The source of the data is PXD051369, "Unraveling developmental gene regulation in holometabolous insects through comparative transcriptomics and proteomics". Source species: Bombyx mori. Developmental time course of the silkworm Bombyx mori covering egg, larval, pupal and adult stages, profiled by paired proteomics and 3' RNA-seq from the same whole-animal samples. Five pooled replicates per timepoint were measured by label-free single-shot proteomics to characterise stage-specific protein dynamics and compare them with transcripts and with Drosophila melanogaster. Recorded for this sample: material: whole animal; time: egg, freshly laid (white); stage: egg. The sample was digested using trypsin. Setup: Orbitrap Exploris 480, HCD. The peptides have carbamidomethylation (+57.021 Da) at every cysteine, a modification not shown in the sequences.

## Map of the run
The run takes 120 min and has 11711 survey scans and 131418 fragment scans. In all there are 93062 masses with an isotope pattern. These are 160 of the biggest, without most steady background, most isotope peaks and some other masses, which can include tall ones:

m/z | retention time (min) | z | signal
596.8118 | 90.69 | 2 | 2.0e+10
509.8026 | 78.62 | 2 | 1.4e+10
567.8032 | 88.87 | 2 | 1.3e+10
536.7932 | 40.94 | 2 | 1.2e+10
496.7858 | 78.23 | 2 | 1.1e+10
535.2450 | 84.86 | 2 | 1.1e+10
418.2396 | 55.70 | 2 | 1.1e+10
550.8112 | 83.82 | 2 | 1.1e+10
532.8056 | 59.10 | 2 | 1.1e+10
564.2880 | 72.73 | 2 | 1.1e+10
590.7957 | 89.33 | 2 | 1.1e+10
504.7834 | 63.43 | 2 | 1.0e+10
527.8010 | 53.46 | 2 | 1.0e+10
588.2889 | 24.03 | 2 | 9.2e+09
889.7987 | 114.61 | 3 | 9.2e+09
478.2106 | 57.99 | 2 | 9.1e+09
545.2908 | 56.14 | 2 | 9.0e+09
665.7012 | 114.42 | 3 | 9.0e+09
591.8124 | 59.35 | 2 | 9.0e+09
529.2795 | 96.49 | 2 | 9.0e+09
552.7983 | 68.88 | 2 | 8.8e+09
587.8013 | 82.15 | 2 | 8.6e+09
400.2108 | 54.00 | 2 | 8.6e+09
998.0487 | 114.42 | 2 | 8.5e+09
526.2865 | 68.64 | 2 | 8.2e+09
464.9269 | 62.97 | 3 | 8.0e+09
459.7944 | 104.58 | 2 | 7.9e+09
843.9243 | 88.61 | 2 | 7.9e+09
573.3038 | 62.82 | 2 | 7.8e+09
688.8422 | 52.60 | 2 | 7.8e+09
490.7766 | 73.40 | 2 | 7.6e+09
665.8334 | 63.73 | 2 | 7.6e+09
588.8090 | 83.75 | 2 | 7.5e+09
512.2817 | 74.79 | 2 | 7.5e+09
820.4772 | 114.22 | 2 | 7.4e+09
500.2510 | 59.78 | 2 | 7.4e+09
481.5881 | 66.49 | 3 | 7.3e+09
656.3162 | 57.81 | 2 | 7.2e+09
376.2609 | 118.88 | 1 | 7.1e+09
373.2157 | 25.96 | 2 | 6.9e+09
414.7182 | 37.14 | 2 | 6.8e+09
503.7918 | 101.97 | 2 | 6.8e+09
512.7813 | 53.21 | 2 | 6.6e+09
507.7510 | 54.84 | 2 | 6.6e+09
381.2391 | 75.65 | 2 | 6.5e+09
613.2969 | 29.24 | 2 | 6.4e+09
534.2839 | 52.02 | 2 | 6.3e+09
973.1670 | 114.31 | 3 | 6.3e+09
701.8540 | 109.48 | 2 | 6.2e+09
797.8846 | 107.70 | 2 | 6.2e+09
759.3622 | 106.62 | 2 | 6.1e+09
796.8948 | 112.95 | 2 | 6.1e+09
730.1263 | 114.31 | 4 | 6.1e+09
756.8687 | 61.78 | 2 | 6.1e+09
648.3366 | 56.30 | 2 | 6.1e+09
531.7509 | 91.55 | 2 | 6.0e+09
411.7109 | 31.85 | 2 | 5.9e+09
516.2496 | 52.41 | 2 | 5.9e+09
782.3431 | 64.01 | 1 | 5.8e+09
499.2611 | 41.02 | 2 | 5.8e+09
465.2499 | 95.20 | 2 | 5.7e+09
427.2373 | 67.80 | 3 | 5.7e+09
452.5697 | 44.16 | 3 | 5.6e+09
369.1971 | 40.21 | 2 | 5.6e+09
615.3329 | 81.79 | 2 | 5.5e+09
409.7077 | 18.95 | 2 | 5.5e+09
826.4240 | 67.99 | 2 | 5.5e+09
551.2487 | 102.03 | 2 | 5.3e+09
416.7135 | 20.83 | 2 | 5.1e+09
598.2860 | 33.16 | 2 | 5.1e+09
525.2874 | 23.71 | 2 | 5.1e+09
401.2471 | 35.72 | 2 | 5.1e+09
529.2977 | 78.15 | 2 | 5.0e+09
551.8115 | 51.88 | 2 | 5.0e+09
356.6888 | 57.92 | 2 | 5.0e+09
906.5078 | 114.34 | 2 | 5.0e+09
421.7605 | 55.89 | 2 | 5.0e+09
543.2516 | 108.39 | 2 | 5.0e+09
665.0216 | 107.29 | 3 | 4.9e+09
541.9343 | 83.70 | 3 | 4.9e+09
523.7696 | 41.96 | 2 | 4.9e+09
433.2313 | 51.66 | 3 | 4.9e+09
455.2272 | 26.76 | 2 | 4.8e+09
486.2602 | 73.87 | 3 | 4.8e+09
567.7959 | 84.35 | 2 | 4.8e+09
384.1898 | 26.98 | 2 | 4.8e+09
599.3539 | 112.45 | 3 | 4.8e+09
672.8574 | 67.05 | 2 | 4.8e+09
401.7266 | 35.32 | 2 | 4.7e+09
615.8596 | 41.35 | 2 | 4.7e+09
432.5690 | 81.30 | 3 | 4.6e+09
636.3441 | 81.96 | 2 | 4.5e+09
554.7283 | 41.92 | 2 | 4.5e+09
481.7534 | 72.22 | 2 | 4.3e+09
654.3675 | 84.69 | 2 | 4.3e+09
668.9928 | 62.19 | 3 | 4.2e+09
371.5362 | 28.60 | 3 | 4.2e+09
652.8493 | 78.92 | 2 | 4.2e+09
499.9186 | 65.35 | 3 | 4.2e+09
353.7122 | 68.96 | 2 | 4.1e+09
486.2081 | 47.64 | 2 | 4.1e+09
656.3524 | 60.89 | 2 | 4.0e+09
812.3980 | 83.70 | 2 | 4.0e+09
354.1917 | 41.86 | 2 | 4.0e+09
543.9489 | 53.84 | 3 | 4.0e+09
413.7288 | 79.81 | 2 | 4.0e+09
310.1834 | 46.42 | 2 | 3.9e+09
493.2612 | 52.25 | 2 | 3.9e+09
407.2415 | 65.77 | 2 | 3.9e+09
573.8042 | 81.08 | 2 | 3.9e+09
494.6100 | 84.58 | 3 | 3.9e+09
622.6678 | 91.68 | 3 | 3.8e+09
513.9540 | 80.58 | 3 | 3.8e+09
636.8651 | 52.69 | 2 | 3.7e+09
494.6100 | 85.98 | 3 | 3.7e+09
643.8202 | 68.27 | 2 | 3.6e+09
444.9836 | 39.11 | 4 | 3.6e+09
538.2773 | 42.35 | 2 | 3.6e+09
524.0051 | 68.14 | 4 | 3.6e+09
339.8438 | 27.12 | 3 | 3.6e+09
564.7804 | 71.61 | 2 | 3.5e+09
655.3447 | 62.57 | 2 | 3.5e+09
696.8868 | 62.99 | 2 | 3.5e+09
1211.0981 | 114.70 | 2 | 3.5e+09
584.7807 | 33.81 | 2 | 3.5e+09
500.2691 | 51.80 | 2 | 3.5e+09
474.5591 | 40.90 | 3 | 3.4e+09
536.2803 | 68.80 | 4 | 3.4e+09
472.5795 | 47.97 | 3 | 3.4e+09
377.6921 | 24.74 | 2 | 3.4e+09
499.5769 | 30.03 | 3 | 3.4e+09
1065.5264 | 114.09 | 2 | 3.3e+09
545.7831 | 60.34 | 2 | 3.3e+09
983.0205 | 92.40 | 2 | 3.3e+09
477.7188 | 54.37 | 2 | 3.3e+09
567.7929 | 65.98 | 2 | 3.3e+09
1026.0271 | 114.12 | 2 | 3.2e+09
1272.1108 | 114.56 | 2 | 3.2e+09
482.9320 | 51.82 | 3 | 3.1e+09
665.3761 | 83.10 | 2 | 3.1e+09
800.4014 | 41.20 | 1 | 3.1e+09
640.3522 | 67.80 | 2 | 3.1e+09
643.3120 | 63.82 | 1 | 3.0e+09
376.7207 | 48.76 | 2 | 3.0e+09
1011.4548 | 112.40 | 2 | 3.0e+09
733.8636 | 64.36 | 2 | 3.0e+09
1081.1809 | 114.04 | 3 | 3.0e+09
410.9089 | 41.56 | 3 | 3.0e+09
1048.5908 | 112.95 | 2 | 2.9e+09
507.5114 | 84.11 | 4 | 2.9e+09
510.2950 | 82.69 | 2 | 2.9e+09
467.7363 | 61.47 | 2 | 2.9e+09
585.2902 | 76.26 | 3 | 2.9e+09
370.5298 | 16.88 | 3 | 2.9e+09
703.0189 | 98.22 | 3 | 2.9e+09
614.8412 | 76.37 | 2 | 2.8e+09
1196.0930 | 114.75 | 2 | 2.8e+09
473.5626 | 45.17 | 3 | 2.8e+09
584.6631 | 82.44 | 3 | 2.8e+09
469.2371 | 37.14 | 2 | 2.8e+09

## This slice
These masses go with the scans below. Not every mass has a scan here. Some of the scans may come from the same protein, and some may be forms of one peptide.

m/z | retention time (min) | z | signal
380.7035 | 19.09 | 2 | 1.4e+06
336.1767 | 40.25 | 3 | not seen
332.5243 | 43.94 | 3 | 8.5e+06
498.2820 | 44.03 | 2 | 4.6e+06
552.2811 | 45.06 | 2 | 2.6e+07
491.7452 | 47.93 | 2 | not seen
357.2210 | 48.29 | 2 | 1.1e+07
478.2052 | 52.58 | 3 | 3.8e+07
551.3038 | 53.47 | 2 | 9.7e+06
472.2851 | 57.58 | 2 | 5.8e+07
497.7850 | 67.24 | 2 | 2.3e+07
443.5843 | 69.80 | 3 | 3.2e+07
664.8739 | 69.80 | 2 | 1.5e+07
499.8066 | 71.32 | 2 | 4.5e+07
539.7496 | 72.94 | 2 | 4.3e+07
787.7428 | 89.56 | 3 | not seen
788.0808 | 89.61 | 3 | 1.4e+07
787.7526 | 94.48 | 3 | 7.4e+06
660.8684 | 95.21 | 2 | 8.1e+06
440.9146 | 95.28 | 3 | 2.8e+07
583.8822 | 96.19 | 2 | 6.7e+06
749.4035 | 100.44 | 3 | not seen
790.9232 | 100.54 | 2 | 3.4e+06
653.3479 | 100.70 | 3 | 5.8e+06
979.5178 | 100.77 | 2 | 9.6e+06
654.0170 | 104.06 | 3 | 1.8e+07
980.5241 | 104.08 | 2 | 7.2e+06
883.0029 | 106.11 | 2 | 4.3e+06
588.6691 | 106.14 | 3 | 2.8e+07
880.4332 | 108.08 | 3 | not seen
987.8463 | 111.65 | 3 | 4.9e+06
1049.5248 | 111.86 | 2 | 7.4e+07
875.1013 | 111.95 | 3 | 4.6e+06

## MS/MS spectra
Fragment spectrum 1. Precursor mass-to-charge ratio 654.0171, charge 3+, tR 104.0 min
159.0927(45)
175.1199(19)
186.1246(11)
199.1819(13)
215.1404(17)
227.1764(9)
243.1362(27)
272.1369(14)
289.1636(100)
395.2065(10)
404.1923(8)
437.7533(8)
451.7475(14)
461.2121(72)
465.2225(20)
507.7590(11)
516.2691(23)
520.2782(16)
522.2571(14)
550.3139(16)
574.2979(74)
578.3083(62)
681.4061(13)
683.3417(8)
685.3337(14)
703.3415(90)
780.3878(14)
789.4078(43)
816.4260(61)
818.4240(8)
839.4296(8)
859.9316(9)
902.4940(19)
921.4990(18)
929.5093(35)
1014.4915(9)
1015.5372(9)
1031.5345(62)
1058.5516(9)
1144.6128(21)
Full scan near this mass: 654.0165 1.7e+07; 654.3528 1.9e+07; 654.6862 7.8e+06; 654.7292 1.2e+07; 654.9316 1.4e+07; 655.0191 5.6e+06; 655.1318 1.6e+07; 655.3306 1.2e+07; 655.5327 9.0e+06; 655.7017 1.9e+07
Possible peptides:
1. NVNHLPNLELLELGDNR	0.99
From: Dynein axonemal assembly factor 1 homolog (A0A8R2C4X7)
What each peak is:
175.12 y1
186.12 a2
199.18 LL-CO internal
215.14 LE-CO internal
227.18 LL internal
243.14 LE internal
272.14 y2-NH3
289.16 y2
395.21 b7++
404.19 y3
451.75 b8++
461.21 y4
465.22 b4
507.76 b9-NH3++
516.27 b9++
550.31 a5
574.30 y5
578.31 b5
685.33 y6-H2O
703.34 y6
789.41 b7
816.43 y7
902.49 b8
929.51 y8
1031.53 b9
1058.55 y9
1144.61 b10

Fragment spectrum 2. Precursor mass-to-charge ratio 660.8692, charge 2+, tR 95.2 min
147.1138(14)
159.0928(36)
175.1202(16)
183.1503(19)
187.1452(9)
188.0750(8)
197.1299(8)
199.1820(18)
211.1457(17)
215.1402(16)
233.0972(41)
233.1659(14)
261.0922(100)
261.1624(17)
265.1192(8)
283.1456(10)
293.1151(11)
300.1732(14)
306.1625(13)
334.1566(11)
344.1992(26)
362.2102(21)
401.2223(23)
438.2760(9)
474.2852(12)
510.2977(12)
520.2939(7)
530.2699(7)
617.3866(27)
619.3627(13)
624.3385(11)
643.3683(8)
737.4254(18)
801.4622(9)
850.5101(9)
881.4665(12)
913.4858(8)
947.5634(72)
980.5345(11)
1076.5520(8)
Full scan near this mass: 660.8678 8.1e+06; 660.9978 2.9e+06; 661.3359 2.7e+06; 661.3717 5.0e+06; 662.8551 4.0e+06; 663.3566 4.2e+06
Possible peptides:
1. MEIPLLADYKK	0.99
From: thioredoxin-dependent peroxiredoxin (Q1HPQ1)
What each peak is:
147.11 y1
233.10 a2
261.09 b2
438.28 y3
474.29 y8++
510.30 PLLAD internal
624.34 y5
737.43 y6
850.51 y7
947.56 y8

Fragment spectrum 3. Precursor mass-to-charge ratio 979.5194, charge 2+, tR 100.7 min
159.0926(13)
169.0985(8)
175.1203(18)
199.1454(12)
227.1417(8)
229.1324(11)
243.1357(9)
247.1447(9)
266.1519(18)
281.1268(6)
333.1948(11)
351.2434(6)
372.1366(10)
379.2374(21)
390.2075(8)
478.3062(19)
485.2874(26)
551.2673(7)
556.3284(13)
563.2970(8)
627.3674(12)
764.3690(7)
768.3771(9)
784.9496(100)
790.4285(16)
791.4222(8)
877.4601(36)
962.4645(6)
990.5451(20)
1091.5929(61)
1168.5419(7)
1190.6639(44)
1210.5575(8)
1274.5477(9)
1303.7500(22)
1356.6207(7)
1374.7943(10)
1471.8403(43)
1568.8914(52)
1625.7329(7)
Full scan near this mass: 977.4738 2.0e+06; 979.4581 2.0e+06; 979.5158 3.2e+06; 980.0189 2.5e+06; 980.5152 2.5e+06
Possible peptides:
1. AASCPPALVTLSYAAPAAAR	0.99
From: Cytosol aminopeptidase domain-containing protein (A0A8R2M479)
What each peak is:
169.10 PA internal
175.12 y1
229.13 y2-NH3
266.15 PPA internal
372.14 b4-H2O
379.24 PPAL internal
478.31 PPALV internal
485.29 y5
556.33 y6
627.37 y7
768.38 b8
784.95 y16++
790.43 y8
877.46 y9
990.55 y10
1091.59 y11
1190.66 y12
1303.75 y13
1374.79 y14
1471.84 y15
1568.89 y16

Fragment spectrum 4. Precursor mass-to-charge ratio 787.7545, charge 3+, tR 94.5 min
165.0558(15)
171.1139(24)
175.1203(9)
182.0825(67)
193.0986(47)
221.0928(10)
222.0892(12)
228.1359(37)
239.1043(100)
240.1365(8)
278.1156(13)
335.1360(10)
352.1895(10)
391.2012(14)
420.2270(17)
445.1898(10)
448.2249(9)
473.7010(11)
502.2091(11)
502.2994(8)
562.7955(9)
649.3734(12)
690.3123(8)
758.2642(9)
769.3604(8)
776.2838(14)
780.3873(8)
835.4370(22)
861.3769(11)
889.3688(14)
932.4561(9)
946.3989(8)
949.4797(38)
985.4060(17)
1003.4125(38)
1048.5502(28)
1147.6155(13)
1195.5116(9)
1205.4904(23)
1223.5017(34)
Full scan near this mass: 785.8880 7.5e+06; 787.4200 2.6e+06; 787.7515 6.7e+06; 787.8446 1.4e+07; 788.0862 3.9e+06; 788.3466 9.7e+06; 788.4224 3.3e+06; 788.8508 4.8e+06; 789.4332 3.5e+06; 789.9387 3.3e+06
Possible peptides:
1. VQKPAPDFSATAVVNGEFNQLK with an M+1 precursor	0.90
From: thioredoxin-dependent peroxiredoxin (Q1HPQ1)
What each peak is:
228.14 b2
502.30 y4
562.80 b11-H2O++
649.37 y5
835.44 y7
932.46 y8-NH3
949.48 y8
1048.55 y9
1147.62 y10

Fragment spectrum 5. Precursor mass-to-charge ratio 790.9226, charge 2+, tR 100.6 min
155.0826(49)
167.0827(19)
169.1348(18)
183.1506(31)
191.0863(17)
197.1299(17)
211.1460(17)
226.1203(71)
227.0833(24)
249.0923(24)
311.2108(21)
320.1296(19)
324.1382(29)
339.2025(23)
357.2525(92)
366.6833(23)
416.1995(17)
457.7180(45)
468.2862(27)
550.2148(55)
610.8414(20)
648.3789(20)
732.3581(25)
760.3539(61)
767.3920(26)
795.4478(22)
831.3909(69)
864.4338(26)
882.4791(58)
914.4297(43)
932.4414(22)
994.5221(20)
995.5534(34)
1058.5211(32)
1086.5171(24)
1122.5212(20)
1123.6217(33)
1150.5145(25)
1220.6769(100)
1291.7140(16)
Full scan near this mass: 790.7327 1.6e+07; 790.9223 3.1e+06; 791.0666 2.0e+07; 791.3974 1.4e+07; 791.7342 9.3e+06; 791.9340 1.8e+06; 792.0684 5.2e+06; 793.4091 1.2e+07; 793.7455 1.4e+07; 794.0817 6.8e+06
Possible peptides: none found

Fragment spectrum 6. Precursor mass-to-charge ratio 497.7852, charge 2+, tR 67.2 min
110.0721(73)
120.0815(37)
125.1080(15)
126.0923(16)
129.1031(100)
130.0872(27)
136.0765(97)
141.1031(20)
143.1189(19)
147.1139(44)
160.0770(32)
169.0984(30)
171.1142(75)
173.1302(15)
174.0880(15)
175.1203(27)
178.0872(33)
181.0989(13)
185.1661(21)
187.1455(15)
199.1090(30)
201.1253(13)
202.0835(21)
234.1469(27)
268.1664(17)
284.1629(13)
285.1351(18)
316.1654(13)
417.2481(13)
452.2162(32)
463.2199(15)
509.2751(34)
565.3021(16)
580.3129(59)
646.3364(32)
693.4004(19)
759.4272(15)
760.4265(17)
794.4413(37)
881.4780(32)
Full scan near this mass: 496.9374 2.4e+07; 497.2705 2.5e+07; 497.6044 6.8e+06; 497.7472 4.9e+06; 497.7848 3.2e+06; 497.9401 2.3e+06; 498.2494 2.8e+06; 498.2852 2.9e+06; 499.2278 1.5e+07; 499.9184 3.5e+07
Possible peptides:
1. LSTIYLER	0.99
From: Dynein axonemal assembly factor 1 homolog (A0A8R2C4X7)
What each peak is:
136.08 imm. Y
173.13 a2
175.12 y1
201.13 b2
284.16 b3-H2O
417.25 y3
580.31 y4
693.40 y5
794.44 y6
881.48 y7

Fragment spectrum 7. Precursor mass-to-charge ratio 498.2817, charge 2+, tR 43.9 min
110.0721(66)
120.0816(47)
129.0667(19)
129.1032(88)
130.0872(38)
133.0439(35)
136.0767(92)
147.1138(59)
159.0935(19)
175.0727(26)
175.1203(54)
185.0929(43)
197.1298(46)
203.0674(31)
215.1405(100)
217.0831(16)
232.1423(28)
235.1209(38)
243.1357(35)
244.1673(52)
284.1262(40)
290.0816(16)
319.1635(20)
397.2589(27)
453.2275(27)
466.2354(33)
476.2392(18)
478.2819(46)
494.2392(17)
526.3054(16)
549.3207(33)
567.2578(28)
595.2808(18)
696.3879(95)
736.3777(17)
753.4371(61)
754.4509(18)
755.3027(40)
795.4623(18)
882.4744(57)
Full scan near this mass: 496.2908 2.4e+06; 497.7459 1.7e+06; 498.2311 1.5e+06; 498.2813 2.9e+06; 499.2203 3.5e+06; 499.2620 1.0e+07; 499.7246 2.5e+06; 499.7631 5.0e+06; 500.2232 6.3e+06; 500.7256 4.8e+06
Possible peptides:
1. IENLEHLK	0.99
From: Dynein axonemal assembly factor 1 homolog (A0A8R2C4X7)
What each peak is:
110.07 imm. H
129.10 y1-H2O
130.09 y1-NH3
147.11 y1
215.14 a2
243.14 b2
397.26 y3
494.24 NLEH internal
526.31 y4
753.44 y6
882.47 y7
Probably co-isolated: DSVFAPHPK [z=2] - b2 203.07, y2 244.17, y4 478.28, y5 549.32, y6 696.39, y7 795.46

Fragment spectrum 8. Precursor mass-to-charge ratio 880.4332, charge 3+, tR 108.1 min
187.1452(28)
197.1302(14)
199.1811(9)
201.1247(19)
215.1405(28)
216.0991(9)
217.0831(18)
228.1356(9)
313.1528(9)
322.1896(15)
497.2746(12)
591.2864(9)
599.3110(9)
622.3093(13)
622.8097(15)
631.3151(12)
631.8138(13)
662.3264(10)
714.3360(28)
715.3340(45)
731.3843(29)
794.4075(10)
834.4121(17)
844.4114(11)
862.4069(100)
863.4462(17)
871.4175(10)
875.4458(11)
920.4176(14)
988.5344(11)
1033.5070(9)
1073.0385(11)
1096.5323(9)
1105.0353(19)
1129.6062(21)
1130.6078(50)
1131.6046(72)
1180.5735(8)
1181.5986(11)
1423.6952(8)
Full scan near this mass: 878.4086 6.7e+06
Possible peptides:
1. ITDTPTNIM(+15.99)NVDKFIEEACNVAK	0.90
From: Cytosol aminopeptidase domain-containing protein (A0A8R2M479)
What each peak is:
187.15 a2
197.13 b2-H2O
201.12 y2-NH3
215.14 b2
313.15 PTN internal
591.29 y5
662.33 y6
920.42 y8
1033.51 y9
1073.04 y19-CH4SO++
1096.53 y19-NH3++
1105.04 y19++
1180.57 y10
1423.70 y12

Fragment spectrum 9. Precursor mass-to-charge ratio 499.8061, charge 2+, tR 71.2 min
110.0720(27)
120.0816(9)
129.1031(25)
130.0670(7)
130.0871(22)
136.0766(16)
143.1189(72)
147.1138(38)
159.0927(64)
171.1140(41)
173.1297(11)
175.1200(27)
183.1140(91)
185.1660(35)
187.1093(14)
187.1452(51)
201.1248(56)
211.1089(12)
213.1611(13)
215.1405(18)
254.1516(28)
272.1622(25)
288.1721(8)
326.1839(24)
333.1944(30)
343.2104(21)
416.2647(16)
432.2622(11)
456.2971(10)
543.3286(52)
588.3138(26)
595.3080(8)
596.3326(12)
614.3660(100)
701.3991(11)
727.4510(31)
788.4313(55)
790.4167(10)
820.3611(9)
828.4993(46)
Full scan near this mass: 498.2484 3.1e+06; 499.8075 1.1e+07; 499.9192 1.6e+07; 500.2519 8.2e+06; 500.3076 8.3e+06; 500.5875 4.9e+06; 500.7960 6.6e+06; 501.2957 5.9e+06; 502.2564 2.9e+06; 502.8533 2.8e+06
Possible peptides:
1. AVTLASLPAR	0.99
From: Cytosol aminopeptidase domain-containing protein (A0A8R2M479)
What each peak is:
143.12 a2
171.11 b2
173.13 VT-CO internal
175.12 y1
183.11 VT-H2O internal
187.15 TL-CO internal
201.12 VT internal
215.14 TL internal
254.15 b3-H2O
272.16 b3
326.18 y3-NH3
343.21 y3
456.30 y4
543.33 y5
614.37 y6
727.45 y7
828.50 y8

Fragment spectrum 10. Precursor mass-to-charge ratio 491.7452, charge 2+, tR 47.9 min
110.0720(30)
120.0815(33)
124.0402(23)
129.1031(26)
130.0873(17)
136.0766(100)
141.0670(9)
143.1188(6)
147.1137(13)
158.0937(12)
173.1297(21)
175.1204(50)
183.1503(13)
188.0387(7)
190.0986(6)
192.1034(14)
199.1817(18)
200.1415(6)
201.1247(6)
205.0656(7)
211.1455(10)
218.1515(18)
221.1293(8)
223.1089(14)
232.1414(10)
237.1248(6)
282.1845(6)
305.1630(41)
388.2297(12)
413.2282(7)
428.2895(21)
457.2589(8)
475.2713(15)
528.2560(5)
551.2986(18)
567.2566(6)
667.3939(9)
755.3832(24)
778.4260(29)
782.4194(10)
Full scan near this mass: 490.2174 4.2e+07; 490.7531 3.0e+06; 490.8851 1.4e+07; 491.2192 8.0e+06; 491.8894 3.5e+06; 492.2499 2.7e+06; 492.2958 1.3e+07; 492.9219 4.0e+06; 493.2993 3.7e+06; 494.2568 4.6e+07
Possible peptides:
1. GM(+15.99)GGLYGVGR	0.99
From: Cytosol aminopeptidase domain-containing protein (A0A8R2M479)
What each peak is:
136.08 imm. Y
141.07 b2-CH4SO
158.09 y1-NH3
175.12 y1
205.07 b2
232.14 y2
388.23 y4
551.30 y5
778.43 y8

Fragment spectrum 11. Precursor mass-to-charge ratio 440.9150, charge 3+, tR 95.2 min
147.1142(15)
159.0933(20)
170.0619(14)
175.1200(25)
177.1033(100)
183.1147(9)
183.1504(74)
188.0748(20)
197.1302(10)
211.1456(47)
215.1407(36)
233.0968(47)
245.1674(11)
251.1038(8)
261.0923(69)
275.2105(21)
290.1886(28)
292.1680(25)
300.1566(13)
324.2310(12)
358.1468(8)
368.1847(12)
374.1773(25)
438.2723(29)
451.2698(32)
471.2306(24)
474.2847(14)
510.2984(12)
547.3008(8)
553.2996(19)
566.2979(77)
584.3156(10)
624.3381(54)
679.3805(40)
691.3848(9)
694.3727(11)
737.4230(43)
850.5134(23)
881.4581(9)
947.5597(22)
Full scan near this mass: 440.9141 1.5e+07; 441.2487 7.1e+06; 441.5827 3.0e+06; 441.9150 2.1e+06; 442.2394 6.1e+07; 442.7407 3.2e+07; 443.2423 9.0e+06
The same neutral mass as scan 2, at another charge and at about the same time. The peaks in common include that scan's b2, y1, y3, y5, y6, y7, y8 and y8++.
Possible peptides:
1. MEIPLLADYKK	0.99
From: thioredoxin-dependent peroxiredoxin (Q1HPQ1)
What each peak is:
147.11 y1
183.15 IP-CO internal
211.15 IP internal
233.10 a2
261.09 b2
275.21 y2
292.17 YK internal
300.16 LAD internal
324.23 IPL internal
374.18 b3
438.27 y3
471.23 b4
474.28 y8++
510.30 PLLAD internal
553.30 y4
566.30 b5-H2O
584.32 b5
624.34 y5
679.38 b6-H2O
737.42 y6
850.51 y7
947.56 y8

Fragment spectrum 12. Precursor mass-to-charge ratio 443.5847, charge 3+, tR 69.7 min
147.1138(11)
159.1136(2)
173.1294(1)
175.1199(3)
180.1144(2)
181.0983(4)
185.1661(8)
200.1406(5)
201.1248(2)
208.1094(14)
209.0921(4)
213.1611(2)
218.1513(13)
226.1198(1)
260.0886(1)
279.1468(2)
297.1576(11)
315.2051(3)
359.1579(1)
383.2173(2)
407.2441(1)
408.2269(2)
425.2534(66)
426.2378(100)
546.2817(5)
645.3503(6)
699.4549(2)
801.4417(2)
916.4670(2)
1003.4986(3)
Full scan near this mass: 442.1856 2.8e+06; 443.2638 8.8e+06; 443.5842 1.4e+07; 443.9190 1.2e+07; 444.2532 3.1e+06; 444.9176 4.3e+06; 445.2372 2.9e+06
Possible peptides:
1. LVLSDGVVYAHR	0.90
From: Cytosol aminopeptidase domain-containing protein (A0A8R2M479)
What each peak is:
175.12 y1
185.17 a2
213.16 b2
383.22 y3
546.28 y4
645.35 y5
801.44 y7
916.47 y8
1003.50 y9

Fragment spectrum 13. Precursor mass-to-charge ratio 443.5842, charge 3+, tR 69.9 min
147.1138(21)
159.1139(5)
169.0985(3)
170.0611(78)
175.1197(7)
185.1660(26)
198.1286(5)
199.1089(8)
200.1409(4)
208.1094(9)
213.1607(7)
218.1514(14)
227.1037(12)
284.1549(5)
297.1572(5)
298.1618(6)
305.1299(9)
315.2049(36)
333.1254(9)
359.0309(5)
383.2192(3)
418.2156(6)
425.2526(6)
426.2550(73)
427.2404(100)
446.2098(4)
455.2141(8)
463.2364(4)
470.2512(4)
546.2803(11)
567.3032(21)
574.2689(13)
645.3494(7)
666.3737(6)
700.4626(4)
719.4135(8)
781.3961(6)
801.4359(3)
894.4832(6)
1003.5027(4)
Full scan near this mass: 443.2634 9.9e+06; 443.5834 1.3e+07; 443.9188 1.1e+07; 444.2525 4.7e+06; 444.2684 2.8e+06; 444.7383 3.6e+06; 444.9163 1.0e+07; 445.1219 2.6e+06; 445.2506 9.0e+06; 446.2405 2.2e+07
Same precursor as scan 12 and at about the same time. The peaks in common include that scan's b2, y1, y3, y4, y5, y7 and y9.
Possible peptides:
1. LVLSDGVVYAHR	0.99
From: Cytosol aminopeptidase domain-containing protein (A0A8R2M479)
What each peak is:
175.12 y1
185.17 a2
213.16 b2
383.22 y3
546.28 y4
645.35 y5
801.44 y7
1003.50 y9

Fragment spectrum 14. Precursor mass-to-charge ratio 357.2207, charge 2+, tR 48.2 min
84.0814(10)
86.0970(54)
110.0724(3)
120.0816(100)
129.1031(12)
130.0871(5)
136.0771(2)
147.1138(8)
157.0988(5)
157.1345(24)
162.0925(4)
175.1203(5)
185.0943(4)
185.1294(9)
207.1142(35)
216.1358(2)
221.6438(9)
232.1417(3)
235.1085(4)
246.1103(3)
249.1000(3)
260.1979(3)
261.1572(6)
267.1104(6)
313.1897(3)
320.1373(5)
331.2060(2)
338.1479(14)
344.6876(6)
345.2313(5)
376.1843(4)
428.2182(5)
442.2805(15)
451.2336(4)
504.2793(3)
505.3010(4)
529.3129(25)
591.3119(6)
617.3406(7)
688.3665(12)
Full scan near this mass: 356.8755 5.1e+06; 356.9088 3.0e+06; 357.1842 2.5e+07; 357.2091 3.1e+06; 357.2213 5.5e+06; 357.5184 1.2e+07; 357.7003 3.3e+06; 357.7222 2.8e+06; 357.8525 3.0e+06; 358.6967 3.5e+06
Possible peptides:
1. ALSPLGR	0.98
From: Cytosol aminopeptidase domain-containing protein (A0A8R2M479)
What each peak is:
86.10 imm. L/I
157.13 a2
175.12 y1
185.13 b2
221.64 y4++
232.14 y2
313.19 y6-NH3++
442.28 y4
529.31 y5
Probably co-isolated: FSFPSKDNK [z=3] - y1 147.11, b2 235.11, y2 261.16, y3 376.18, y4 504.28, y5 591.31, y6 688.37

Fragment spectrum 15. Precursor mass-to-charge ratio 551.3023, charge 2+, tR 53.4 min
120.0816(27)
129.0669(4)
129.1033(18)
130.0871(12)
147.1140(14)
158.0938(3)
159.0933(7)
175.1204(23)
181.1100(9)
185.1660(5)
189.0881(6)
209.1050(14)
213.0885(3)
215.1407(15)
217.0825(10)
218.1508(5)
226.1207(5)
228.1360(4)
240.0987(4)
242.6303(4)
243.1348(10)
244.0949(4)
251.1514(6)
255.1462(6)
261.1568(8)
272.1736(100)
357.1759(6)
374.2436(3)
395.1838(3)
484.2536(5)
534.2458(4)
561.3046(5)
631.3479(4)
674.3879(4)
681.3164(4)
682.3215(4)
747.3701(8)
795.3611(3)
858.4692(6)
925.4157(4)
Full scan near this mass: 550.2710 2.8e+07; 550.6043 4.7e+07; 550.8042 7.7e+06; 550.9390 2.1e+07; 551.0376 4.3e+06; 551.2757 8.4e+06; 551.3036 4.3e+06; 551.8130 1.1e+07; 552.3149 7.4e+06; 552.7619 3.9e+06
Possible peptides:
1. IENLEQLNK with an M+1 precursor	0.90
From: Dynein axonemal assembly factor 1 homolog (A0A8R2C4X7)
What each peak is:
129.10 y1-H2O
130.09 y1-NH3
147.11 y1
215.14 a2
243.13 b2
261.16 y2
357.18 b3
374.24 y3
631.35 y5
858.47 y7

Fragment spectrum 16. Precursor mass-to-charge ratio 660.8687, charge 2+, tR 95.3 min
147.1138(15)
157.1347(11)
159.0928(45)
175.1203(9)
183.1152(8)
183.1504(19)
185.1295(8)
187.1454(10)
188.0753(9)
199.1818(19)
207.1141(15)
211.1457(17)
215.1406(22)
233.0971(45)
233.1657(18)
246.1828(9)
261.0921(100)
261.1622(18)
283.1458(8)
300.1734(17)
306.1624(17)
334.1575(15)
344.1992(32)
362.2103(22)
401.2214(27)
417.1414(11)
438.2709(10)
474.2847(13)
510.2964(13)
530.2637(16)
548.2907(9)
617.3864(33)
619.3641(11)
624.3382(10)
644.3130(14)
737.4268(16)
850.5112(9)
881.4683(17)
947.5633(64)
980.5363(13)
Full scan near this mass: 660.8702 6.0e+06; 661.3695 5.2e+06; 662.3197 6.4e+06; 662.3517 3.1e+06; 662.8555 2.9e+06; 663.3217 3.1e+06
Same neutral mass as scan 11, at another charge and at about the same time. Recurring here: scan 11's b2, y1, y3, y5, y6, y7, y8 and y8++.
Possible peptides:
1. MEIPLLADYKK	0.99
From: thioredoxin-dependent peroxiredoxin (Q1HPQ1)
What each peak is:
147.11 y1
233.10 a2
261.09 b2
438.27 y3
474.28 y8++
510.30 PLLAD internal
624.34 y5
737.43 y6
850.51 y7
947.56 y8

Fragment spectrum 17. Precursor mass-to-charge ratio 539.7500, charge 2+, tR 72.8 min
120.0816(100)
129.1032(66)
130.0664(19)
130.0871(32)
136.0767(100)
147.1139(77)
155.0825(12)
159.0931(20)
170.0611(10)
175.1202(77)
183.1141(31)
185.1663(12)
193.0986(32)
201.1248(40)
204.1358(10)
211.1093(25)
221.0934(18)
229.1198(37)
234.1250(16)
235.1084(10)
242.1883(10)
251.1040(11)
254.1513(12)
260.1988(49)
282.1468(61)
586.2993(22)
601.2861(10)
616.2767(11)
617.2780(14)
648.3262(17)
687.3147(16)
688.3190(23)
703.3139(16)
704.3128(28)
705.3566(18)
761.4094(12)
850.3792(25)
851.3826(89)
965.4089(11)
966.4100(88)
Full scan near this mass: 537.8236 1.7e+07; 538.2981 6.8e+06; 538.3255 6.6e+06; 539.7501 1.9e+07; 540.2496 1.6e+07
Possible peptides: unknown

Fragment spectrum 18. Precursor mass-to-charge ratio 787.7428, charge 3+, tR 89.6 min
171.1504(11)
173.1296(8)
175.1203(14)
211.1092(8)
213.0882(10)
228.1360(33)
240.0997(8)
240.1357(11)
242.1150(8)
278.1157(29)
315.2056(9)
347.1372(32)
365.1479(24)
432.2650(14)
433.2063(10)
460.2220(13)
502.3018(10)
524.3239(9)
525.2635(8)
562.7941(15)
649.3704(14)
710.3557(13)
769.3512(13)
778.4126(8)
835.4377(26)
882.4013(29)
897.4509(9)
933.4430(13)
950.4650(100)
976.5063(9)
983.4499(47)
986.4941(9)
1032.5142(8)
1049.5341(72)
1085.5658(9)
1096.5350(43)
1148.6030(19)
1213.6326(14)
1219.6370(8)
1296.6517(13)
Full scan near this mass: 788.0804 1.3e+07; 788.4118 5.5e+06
Possible peptides:
1. VQKPAPDFSATAVVN(+0.98)GEFNQLK	0.90
From: thioredoxin-dependent peroxiredoxin (Q1HPQ1)
What each peak is:
211.11 b2-NH3
213.09 PD internal
228.14 b2
502.30 y4
524.32 b5
562.79 b11-H2O++
649.37 y5
778.41 y6
835.44 y7
933.44 y8-NH3
950.47 y8
1032.51 y9-NH3
1049.53 y9
1148.60 y10
1213.63 b12
1219.64 y11

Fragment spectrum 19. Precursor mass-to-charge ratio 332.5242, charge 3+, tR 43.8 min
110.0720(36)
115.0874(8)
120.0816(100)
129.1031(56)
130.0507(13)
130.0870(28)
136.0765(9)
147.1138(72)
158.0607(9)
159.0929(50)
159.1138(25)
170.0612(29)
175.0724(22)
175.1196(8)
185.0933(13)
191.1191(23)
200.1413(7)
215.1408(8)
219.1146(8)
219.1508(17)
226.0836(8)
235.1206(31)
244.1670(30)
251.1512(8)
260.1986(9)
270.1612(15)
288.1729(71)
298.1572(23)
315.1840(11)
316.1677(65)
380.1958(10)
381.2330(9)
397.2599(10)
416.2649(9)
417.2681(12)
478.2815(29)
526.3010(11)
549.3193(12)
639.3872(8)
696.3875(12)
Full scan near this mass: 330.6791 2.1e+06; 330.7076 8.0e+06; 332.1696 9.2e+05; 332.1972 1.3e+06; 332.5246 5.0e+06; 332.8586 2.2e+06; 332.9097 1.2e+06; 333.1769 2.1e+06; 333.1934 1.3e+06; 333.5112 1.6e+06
Same neutral mass as scan 7, at another charge and at about the same time. The peaks in common include scan 7's y1, y3 and y4.
Possible peptides:
1. IENLEHLK	0.99
From: Dynein axonemal assembly factor 1 homolog (A0A8R2C4X7)
What each peak is:
110.07 imm. H
129.10 y1-H2O
130.09 y1-NH3
147.11 y1
215.14 a2
260.20 y2
397.26 y3
526.30 y4
639.39 y5

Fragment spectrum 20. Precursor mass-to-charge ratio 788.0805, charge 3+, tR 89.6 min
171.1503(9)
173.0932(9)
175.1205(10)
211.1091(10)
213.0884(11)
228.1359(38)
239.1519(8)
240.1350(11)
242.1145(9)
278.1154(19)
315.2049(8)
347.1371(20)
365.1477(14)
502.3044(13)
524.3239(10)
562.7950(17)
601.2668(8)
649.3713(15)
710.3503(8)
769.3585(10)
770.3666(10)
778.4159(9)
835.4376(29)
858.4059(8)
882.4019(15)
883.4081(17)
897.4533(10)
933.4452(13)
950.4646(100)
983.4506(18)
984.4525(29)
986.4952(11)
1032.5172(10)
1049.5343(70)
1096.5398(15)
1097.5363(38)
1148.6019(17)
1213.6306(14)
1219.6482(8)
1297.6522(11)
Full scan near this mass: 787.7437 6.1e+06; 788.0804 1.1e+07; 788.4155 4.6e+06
Possible peptides:
1. VQKPAPDFSATAVVN(+0.98)GEFNQLK with an M+1 precursor	0.90
From: thioredoxin-dependent peroxiredoxin (Q1HPQ1)
What each peak is:
173.09 AT internal
211.11 b2-NH3
213.09 PD internal
228.14 b2
502.30 y4
524.32 b5
562.80 b11-H2O++
649.37 y5
778.42 y6
835.44 y7
933.45 y8-NH3
950.46 y8
1032.52 y9-NH3
1049.53 y9
1148.60 y10
1213.63 b12
1219.65 y11

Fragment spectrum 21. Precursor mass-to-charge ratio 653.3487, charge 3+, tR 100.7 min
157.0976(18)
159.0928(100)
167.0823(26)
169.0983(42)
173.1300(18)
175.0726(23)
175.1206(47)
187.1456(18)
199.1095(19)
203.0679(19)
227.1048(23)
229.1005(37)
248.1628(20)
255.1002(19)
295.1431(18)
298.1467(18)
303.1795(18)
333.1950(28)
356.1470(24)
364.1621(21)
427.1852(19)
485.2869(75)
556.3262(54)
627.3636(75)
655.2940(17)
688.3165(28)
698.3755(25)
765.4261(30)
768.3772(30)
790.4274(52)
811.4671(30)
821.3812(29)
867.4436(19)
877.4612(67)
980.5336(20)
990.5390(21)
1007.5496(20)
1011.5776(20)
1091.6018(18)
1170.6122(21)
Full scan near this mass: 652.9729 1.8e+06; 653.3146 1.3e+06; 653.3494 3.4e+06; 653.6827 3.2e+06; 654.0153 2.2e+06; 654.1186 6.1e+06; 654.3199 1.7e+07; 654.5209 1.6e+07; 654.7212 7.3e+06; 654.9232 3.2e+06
Same neutral mass as scan 3, in a different charge state and at about the same time. Shared peaks include scan 3's y1, y5, y6, y7, y8, y9, y10 and y11.
Possible peptides:
1. AASCPPALVTLSYAAPAAAR	0.99
From: Cytosol aminopeptidase domain-containing protein (A0A8R2M479)
What each peak is:
175.12 y1
485.29 y5
556.33 y6
627.36 y7
655.29 b7
768.38 b8
790.43 y8
867.44 b9
877.46 y9
990.54 y10
1091.60 y11

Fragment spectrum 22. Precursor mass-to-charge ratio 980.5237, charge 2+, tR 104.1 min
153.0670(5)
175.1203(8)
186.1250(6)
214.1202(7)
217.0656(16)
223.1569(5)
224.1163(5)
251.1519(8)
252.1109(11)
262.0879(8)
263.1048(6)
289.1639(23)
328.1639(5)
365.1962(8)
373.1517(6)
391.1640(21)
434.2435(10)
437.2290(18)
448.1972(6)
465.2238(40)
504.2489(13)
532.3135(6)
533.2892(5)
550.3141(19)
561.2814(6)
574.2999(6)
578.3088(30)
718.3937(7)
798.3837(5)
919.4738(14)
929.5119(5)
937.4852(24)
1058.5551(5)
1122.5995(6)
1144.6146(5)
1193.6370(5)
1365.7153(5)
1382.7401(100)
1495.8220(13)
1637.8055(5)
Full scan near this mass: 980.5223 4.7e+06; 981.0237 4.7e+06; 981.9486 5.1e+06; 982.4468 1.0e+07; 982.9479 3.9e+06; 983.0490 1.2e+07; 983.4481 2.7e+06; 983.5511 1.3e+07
The same neutral mass as scan 1, in a different charge state and at about the same time. Recurring here: scan 1's b4, b5, b10, y1, y2, y5, y8 and y9.
Possible peptides:
1. NVNHLPNLELLELGDNR	0.99
From: Dynein axonemal assembly factor 1 homolog (A0A8R2C4X7)
What each peak is:
175.12 y1
186.13 a2
214.12 b2
223.16 HL-CO internal
224.12 NH-CO internal
251.15 HL internal
252.11 NH internal
289.16 y2
328.16 b3
365.20 NHL internal
437.23 a4
448.20 b4-NH3
465.22 b4
550.31 a5
561.28 b5-NH3
574.30 y5
578.31 b5
929.51 y8
1058.56 y9
1144.61 b10
1365.72 y12-NH3
1382.74 y12
1495.82 y13

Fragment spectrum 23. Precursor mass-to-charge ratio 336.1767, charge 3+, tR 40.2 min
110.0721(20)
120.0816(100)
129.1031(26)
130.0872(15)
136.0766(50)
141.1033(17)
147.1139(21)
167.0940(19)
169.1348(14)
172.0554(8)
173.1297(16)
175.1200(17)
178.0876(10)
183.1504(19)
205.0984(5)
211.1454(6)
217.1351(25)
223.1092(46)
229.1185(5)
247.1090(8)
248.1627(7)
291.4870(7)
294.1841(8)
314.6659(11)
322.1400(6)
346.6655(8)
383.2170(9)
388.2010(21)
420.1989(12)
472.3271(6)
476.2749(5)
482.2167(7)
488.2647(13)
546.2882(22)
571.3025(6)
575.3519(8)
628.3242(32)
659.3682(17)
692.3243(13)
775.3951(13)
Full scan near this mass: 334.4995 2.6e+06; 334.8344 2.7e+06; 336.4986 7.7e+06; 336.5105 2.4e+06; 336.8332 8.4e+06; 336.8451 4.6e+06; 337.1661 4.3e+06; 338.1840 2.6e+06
Possible peptides:
1. SYPLYHAR	0.99
From: Cytosol aminopeptidase domain-containing protein (A0A8R2M479)
What each peak is:
110.07 imm. H
136.08 imm. Y
175.12 y1
223.11 a2
383.22 y3
546.29 y4
659.37 y5

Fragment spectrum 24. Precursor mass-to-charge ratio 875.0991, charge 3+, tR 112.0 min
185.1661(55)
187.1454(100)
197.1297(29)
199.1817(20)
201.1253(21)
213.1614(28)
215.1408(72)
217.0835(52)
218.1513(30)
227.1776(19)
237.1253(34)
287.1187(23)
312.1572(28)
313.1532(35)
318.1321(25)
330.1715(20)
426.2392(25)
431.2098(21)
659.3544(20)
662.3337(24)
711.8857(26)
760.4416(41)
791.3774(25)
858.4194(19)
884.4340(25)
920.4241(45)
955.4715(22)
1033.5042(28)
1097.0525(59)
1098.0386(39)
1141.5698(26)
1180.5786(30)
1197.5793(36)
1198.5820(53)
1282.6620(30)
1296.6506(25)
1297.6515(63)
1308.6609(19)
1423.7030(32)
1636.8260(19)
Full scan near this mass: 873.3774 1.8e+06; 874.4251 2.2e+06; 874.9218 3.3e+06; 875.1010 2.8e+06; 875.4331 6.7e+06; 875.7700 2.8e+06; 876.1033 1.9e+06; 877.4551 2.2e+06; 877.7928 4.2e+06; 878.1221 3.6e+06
Relative to scan 8, this peptide measures about 16.00 Da lighter. Shared peaks include scan 8's b2, y6, y8, y9, y10 and y12. Shifted by that mass, divided by the ion's charge: scan 8's y19++ to 1097.05.
Possible peptides:
1. ITDTPTNIMNVDKFIEEACNVAK	0.99
From: Cytosol aminopeptidase domain-containing protein (A0A8R2M479)
What each peak is:
187.15 a2
197.13 b2-H2O
201.13 y2-NH3
215.14 b2
217.08 TD internal
218.15 y2
312.16 b3-H2O
313.15 PTN internal
318.13 TDT internal
330.17 b3
426.24 PTNI internal
431.21 b4
662.33 y6
791.38 y7
884.43 y15++
920.42 y8
1033.50 y9
1097.05 y19++
1180.58 y10
1308.66 y11
1423.70 y12
1636.83 y14

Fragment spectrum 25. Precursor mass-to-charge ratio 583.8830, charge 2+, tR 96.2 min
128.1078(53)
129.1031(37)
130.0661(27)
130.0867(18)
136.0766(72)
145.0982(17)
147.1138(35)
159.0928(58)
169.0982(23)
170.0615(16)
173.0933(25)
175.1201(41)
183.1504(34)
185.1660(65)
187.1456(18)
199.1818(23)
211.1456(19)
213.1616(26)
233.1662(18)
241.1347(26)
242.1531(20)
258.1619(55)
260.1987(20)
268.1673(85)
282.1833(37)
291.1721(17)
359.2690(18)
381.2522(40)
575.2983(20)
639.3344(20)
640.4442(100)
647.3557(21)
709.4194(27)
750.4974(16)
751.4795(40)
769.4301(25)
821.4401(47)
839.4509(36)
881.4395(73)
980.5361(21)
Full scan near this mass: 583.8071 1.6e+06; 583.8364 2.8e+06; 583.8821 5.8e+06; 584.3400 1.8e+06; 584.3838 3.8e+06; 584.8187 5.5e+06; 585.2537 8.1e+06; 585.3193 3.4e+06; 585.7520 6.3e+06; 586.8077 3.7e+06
Possible peptides:
1. ATILQPAIVLK	0.99
From: Prostaglandin reductase 1 (101737376, A0A8R1WLH0)
What each peak is:
129.10 y1-H2O
130.09 y1-NH3
145.10 a2
147.11 y1
173.09 b2
260.20 y2
268.17 b3-H2O
282.18 PAI internal
359.27 y3
381.25 b4-H2O
640.44 y6
751.48 y7-NH3

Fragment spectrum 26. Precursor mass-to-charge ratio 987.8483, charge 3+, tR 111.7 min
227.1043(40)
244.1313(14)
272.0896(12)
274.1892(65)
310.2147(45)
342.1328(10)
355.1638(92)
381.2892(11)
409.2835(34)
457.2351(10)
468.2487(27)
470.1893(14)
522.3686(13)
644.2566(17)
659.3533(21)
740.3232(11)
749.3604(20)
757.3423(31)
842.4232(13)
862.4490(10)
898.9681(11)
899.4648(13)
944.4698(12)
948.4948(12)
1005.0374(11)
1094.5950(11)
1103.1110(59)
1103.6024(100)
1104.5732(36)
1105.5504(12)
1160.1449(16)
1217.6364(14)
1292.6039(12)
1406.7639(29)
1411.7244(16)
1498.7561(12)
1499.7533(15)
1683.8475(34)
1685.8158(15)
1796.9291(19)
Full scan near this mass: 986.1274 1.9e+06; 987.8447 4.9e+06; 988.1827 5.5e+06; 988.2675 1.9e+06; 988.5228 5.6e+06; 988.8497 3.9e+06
Possible peptides:
1. SSDPEQLPVLVIGQSGHLNQLSWSDVR	0.90
From: Cytosol aminopeptidase domain-containing protein (A0A8R2M479)
What each peak is:
272.09 b3-H2O
274.19 y2
310.21 LPV internal
342.13 DPE internal
355.16 PEQ internal
409.28 PVLV internal
468.25 PEQL internal
470.19 DPEQ internal
522.37 PVLVI internal
644.26 b6
740.32 b7-NH3
749.36 y6
757.34 b7
842.42 y15++
862.45 y7
898.97 y16++
899.46 y16++ 13C
948.49 y17++
1005.04 y18++
1094.60 y20-NH3++
1103.11 y20++
1104.57 y9
1217.64 y10
1411.72 y12
1498.76 y13
1499.75 y13 13C
1683.85 y15
1796.93 y16

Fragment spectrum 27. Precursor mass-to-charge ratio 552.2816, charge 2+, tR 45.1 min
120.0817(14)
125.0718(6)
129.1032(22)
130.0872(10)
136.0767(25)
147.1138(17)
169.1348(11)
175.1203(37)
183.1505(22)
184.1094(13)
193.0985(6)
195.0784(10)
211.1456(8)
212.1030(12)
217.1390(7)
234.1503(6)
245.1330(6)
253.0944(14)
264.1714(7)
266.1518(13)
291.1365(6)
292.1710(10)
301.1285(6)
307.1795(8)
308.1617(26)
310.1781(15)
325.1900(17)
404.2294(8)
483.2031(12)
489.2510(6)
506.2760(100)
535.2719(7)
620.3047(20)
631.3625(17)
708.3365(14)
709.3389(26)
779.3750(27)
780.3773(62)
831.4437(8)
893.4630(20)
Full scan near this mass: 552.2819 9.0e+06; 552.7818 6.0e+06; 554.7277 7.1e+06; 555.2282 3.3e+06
Possible peptides:
1. NPIASDPAYR	0.99
From: Dynein axonemal assembly factor 1 homolog (A0A8R2C4X7)
What each peak is:
136.08 imm. Y
175.12 y1
183.15 PI-CO internal
184.11 a2
195.08 b2-NH3
211.15 PI internal
212.10 b2
307.18 b3-H2O
308.16 b3-NH3
325.19 b3
489.25 y4-NH3
506.28 y4
708.34 y6
779.38 y7

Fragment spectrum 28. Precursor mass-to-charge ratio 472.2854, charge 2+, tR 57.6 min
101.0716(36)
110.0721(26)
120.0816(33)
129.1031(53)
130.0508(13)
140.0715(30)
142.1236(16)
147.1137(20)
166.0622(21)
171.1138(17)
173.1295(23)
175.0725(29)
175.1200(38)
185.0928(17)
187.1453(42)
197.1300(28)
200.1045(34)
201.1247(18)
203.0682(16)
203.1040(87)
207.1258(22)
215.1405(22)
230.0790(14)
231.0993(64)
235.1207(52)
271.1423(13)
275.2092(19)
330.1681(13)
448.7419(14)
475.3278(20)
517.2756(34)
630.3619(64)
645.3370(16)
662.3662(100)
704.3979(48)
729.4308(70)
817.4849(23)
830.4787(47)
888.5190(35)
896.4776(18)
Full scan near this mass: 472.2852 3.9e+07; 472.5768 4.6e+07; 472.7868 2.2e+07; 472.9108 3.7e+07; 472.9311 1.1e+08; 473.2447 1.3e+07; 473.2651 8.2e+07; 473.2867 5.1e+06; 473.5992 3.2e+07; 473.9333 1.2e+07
Possible peptides:
1. ITVIENVR	0.99
From: Dynein axonemal assembly factor 1 homolog (A0A8R2C4X7)
What each peak is:
175.12 y1
187.15 a2
197.13 b2-H2O
215.14 b2
517.28 y4
630.36 y5
729.43 y6
830.48 y7
Probably co-isolated: TEVAQAINDSLKK [z=3] - y1 147.11, b2 231.10, y2 275.21, b3 330.17, y4 475.33, y6 704.40, y7 817.48, y8 888.52

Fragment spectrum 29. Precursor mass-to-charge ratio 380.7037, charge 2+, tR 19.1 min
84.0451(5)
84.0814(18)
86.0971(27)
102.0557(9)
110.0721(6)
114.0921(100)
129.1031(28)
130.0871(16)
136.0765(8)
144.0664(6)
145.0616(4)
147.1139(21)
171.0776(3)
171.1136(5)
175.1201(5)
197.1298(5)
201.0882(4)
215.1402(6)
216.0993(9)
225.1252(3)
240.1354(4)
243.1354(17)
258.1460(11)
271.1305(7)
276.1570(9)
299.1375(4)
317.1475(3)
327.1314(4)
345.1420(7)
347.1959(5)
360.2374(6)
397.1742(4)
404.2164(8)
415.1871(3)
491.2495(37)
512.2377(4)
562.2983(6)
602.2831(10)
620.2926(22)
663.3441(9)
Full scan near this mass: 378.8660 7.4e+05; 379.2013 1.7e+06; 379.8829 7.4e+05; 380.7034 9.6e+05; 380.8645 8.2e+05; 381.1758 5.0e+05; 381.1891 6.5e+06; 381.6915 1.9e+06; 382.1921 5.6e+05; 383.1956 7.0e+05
Possible peptides: no confident match

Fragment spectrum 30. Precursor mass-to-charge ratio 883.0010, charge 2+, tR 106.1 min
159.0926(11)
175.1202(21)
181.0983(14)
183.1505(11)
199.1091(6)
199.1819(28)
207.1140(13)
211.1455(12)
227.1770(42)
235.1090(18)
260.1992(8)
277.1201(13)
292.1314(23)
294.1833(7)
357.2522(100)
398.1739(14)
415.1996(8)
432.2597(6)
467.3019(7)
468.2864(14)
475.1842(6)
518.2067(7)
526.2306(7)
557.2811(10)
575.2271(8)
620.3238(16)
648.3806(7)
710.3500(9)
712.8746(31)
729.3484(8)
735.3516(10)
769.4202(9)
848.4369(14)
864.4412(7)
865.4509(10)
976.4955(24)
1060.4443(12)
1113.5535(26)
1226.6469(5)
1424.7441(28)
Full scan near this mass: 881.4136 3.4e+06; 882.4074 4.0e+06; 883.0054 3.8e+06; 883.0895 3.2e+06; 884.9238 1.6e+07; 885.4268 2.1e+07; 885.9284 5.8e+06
Possible peptides:
1. ILLPTLHQIDATLCR with an M+1 precursor	0.99
From: Dynein axonemal assembly factor 1 homolog (A0A8R2C4X7)
What each peak is:
175.12 y1
181.10 PT-H2O internal
183.15 LP-CO internal
199.11 PT internal
199.18 a2
211.15 LP internal
227.18 b2
557.28 y9++
620.32 y5
712.87 y12++
735.35 y6
769.42 y13++
848.44 y7
976.50 y8
1113.55 y9
1226.65 y10
1424.74 y12

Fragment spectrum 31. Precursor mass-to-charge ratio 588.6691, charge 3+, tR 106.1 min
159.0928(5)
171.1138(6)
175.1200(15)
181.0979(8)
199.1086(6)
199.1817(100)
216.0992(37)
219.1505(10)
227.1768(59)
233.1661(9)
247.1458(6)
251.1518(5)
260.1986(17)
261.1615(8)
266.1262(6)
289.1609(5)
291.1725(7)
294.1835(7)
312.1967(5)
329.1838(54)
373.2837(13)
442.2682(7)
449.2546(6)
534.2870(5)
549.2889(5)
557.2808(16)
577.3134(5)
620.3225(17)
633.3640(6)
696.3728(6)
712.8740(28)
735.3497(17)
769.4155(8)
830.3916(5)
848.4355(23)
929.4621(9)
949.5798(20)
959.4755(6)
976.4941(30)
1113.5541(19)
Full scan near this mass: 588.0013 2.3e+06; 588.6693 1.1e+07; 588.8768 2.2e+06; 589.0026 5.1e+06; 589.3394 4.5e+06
Possible peptides:
1. ILLPTLHQIDATLCR	0.99
From: Dynein axonemal assembly factor 1 homolog (A0A8R2C4X7)
What each peak is:
171.11 PT-CO internal
175.12 y1
181.10 PT-H2O internal
199.11 PT internal
199.18 a2
227.18 b2
251.15 LH internal
266.13 HQ internal
449.25 PTLH internal
549.29 y4
557.28 y9++
577.31 PTLHQ internal
620.32 y5
712.87 y12++
735.35 y6
769.42 y13++
848.44 y7
959.48 y8-NH3
976.49 y8
1113.55 y9

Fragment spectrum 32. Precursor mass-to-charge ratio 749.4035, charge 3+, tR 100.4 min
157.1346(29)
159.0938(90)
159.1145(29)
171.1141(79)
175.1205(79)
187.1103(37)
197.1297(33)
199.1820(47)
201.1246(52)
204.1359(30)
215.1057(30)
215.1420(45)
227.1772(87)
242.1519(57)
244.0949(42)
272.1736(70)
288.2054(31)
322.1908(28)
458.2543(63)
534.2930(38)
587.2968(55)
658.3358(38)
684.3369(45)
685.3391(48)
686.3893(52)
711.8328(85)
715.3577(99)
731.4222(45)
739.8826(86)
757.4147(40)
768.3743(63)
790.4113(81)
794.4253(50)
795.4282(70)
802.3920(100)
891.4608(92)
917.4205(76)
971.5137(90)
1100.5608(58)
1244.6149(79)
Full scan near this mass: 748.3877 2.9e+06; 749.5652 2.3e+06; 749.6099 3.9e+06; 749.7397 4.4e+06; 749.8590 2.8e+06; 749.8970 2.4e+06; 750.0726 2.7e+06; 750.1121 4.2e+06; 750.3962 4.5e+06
Possible peptides:
1. DLKADTIVDVATLTGAQGTATGK	0.90
From: Cytosol aminopeptidase domain-containing protein (A0A8R2M479)
What each peak is:
187.11 y2-NH3
201.12 a2
204.14 y2
534.29 y6
757.41 b7
790.41 y9
891.46 y10
971.51 b9

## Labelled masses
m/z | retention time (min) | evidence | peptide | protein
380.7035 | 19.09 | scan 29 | not assigned | -
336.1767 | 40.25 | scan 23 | SYPLYHAR | Cytosol aminopeptidase domain-containing protein (A0A8R2M479)
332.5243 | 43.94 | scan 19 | IENLEHLK | Dynein axonemal assembly factor 1 homolog (A0A8R2C4X7)
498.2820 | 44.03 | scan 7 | IENLEHLK | Dynein axonemal assembly factor 1 homolog (A0A8R2C4X7)
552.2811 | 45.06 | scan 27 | NPIASDPAYR | Dynein axonemal assembly factor 1 homolog (A0A8R2C4X7)
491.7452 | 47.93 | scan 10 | GM(+15.99)GGLYGVGR | Cytosol aminopeptidase domain-containing protein (A0A8R2M479)
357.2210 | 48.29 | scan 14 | ALSPLGR | Cytosol aminopeptidase domain-containing protein (A0A8R2M479)
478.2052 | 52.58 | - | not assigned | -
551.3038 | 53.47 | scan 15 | IENLEQLNK with an M+1 precursor | Dynein axonemal assembly factor 1 homolog (A0A8R2C4X7)
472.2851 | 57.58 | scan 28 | ITVIENVR | Dynein axonemal assembly factor 1 homolog (A0A8R2C4X7)
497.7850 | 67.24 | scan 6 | LSTIYLER | Dynein axonemal assembly factor 1 homolog (A0A8R2C4X7)
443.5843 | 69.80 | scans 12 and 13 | LVLSDGVVYAHR | Cytosol aminopeptidase domain-containing protein (A0A8R2M479)
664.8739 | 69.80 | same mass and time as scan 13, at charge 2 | LVLSDGVVYAHR | Cytosol aminopeptidase domain-containing protein (A0A8R2M479)
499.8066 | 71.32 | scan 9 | AVTLASLPAR | Cytosol aminopeptidase domain-containing protein (A0A8R2M479)
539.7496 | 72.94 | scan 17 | not assigned | -
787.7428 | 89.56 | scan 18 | VQKPAPDFSATAVVN(+0.98)GEFNQLK | thioredoxin-dependent peroxiredoxin (Q1HPQ1)
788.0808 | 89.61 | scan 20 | VQKPAPDFSATAVVN(+0.98)GEFNQLK with an M+1 precursor | thioredoxin-dependent peroxiredoxin (Q1HPQ1)
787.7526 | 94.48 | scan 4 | VQKPAPDFSATAVVNGEFNQLK with an M+1 precursor | thioredoxin-dependent peroxiredoxin (Q1HPQ1)
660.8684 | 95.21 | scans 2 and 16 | MEIPLLADYKK | thioredoxin-dependent peroxiredoxin (Q1HPQ1)
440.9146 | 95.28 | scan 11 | MEIPLLADYKK | thioredoxin-dependent peroxiredoxin (Q1HPQ1)
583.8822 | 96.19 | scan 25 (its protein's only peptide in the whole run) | ATILQPAIVLK | Prostaglandin reductase 1 (A0A8R1WLH0) (rests on one peptide)
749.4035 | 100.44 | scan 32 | DLKADTIVDVATLTGAQGTATGK | Cytosol aminopeptidase domain-containing protein (A0A8R2M479)
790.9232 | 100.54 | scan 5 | not assigned | -
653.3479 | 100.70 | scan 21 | AASCPPALVTLSYAAPAAAR | Cytosol aminopeptidase domain-containing protein (A0A8R2M479)
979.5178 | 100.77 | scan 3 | AASCPPALVTLSYAAPAAAR | Cytosol aminopeptidase domain-containing protein (A0A8R2M479)
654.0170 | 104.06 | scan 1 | NVNHLPNLELLELGDNR | Dynein axonemal assembly factor 1 homolog (A0A8R2C4X7)
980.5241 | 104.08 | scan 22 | NVNHLPNLELLELGDNR | Dynein axonemal assembly factor 1 homolog (A0A8R2C4X7)
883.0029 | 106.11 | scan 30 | ILLPTLHQIDATLCR with an M+1 precursor | Dynein axonemal assembly factor 1 homolog (A0A8R2C4X7)
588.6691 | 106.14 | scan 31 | ILLPTLHQIDATLCR | Dynein axonemal assembly factor 1 homolog (A0A8R2C4X7)
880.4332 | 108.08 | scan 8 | ITDTPTNIM(+15.99)NVDKFIEEACNVAK | Cytosol aminopeptidase domain-containing protein (A0A8R2M479)
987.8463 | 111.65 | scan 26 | SSDPEQLPVLVIGQSGHLNQLSWSDVR | Cytosol aminopeptidase domain-containing protein (A0A8R2M479)
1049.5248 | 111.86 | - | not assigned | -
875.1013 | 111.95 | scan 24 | ITDTPTNIMNVDKFIEEACNVAK | Cytosol aminopeptidase domain-containing protein (A0A8R2M479)

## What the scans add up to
- Scans 1, 6, 7, 15, 19, 22, 27, 28, 30 and 31: 7 peptides of Dynein axonemal assembly factor 1 homolog (A0A8R2C4X7). These scans cover residues 72-79, 162-178, 226-234, 267-274, 304-321 and 326-340 of its 340 residues.
- Scans 2, 4, 11, 16, 18 and 20: 2 peptides of thioredoxin-dependent peroxiredoxin (Q1HPQ1). These scans cover residues 36-57 and 127-137 of its 227 residues.
- Scans 3, 8, 9, 10, 12, 13, 14, 21, 23, 24, 26 and 32: 9 peptides of Cytosol aminopeptidase domain-containing protein (A0A8R2M479). These scans cover residues 39-65, 98-107, 154-161, 224-246, 265-294, 388-422 and 539-545 of its 546 residues.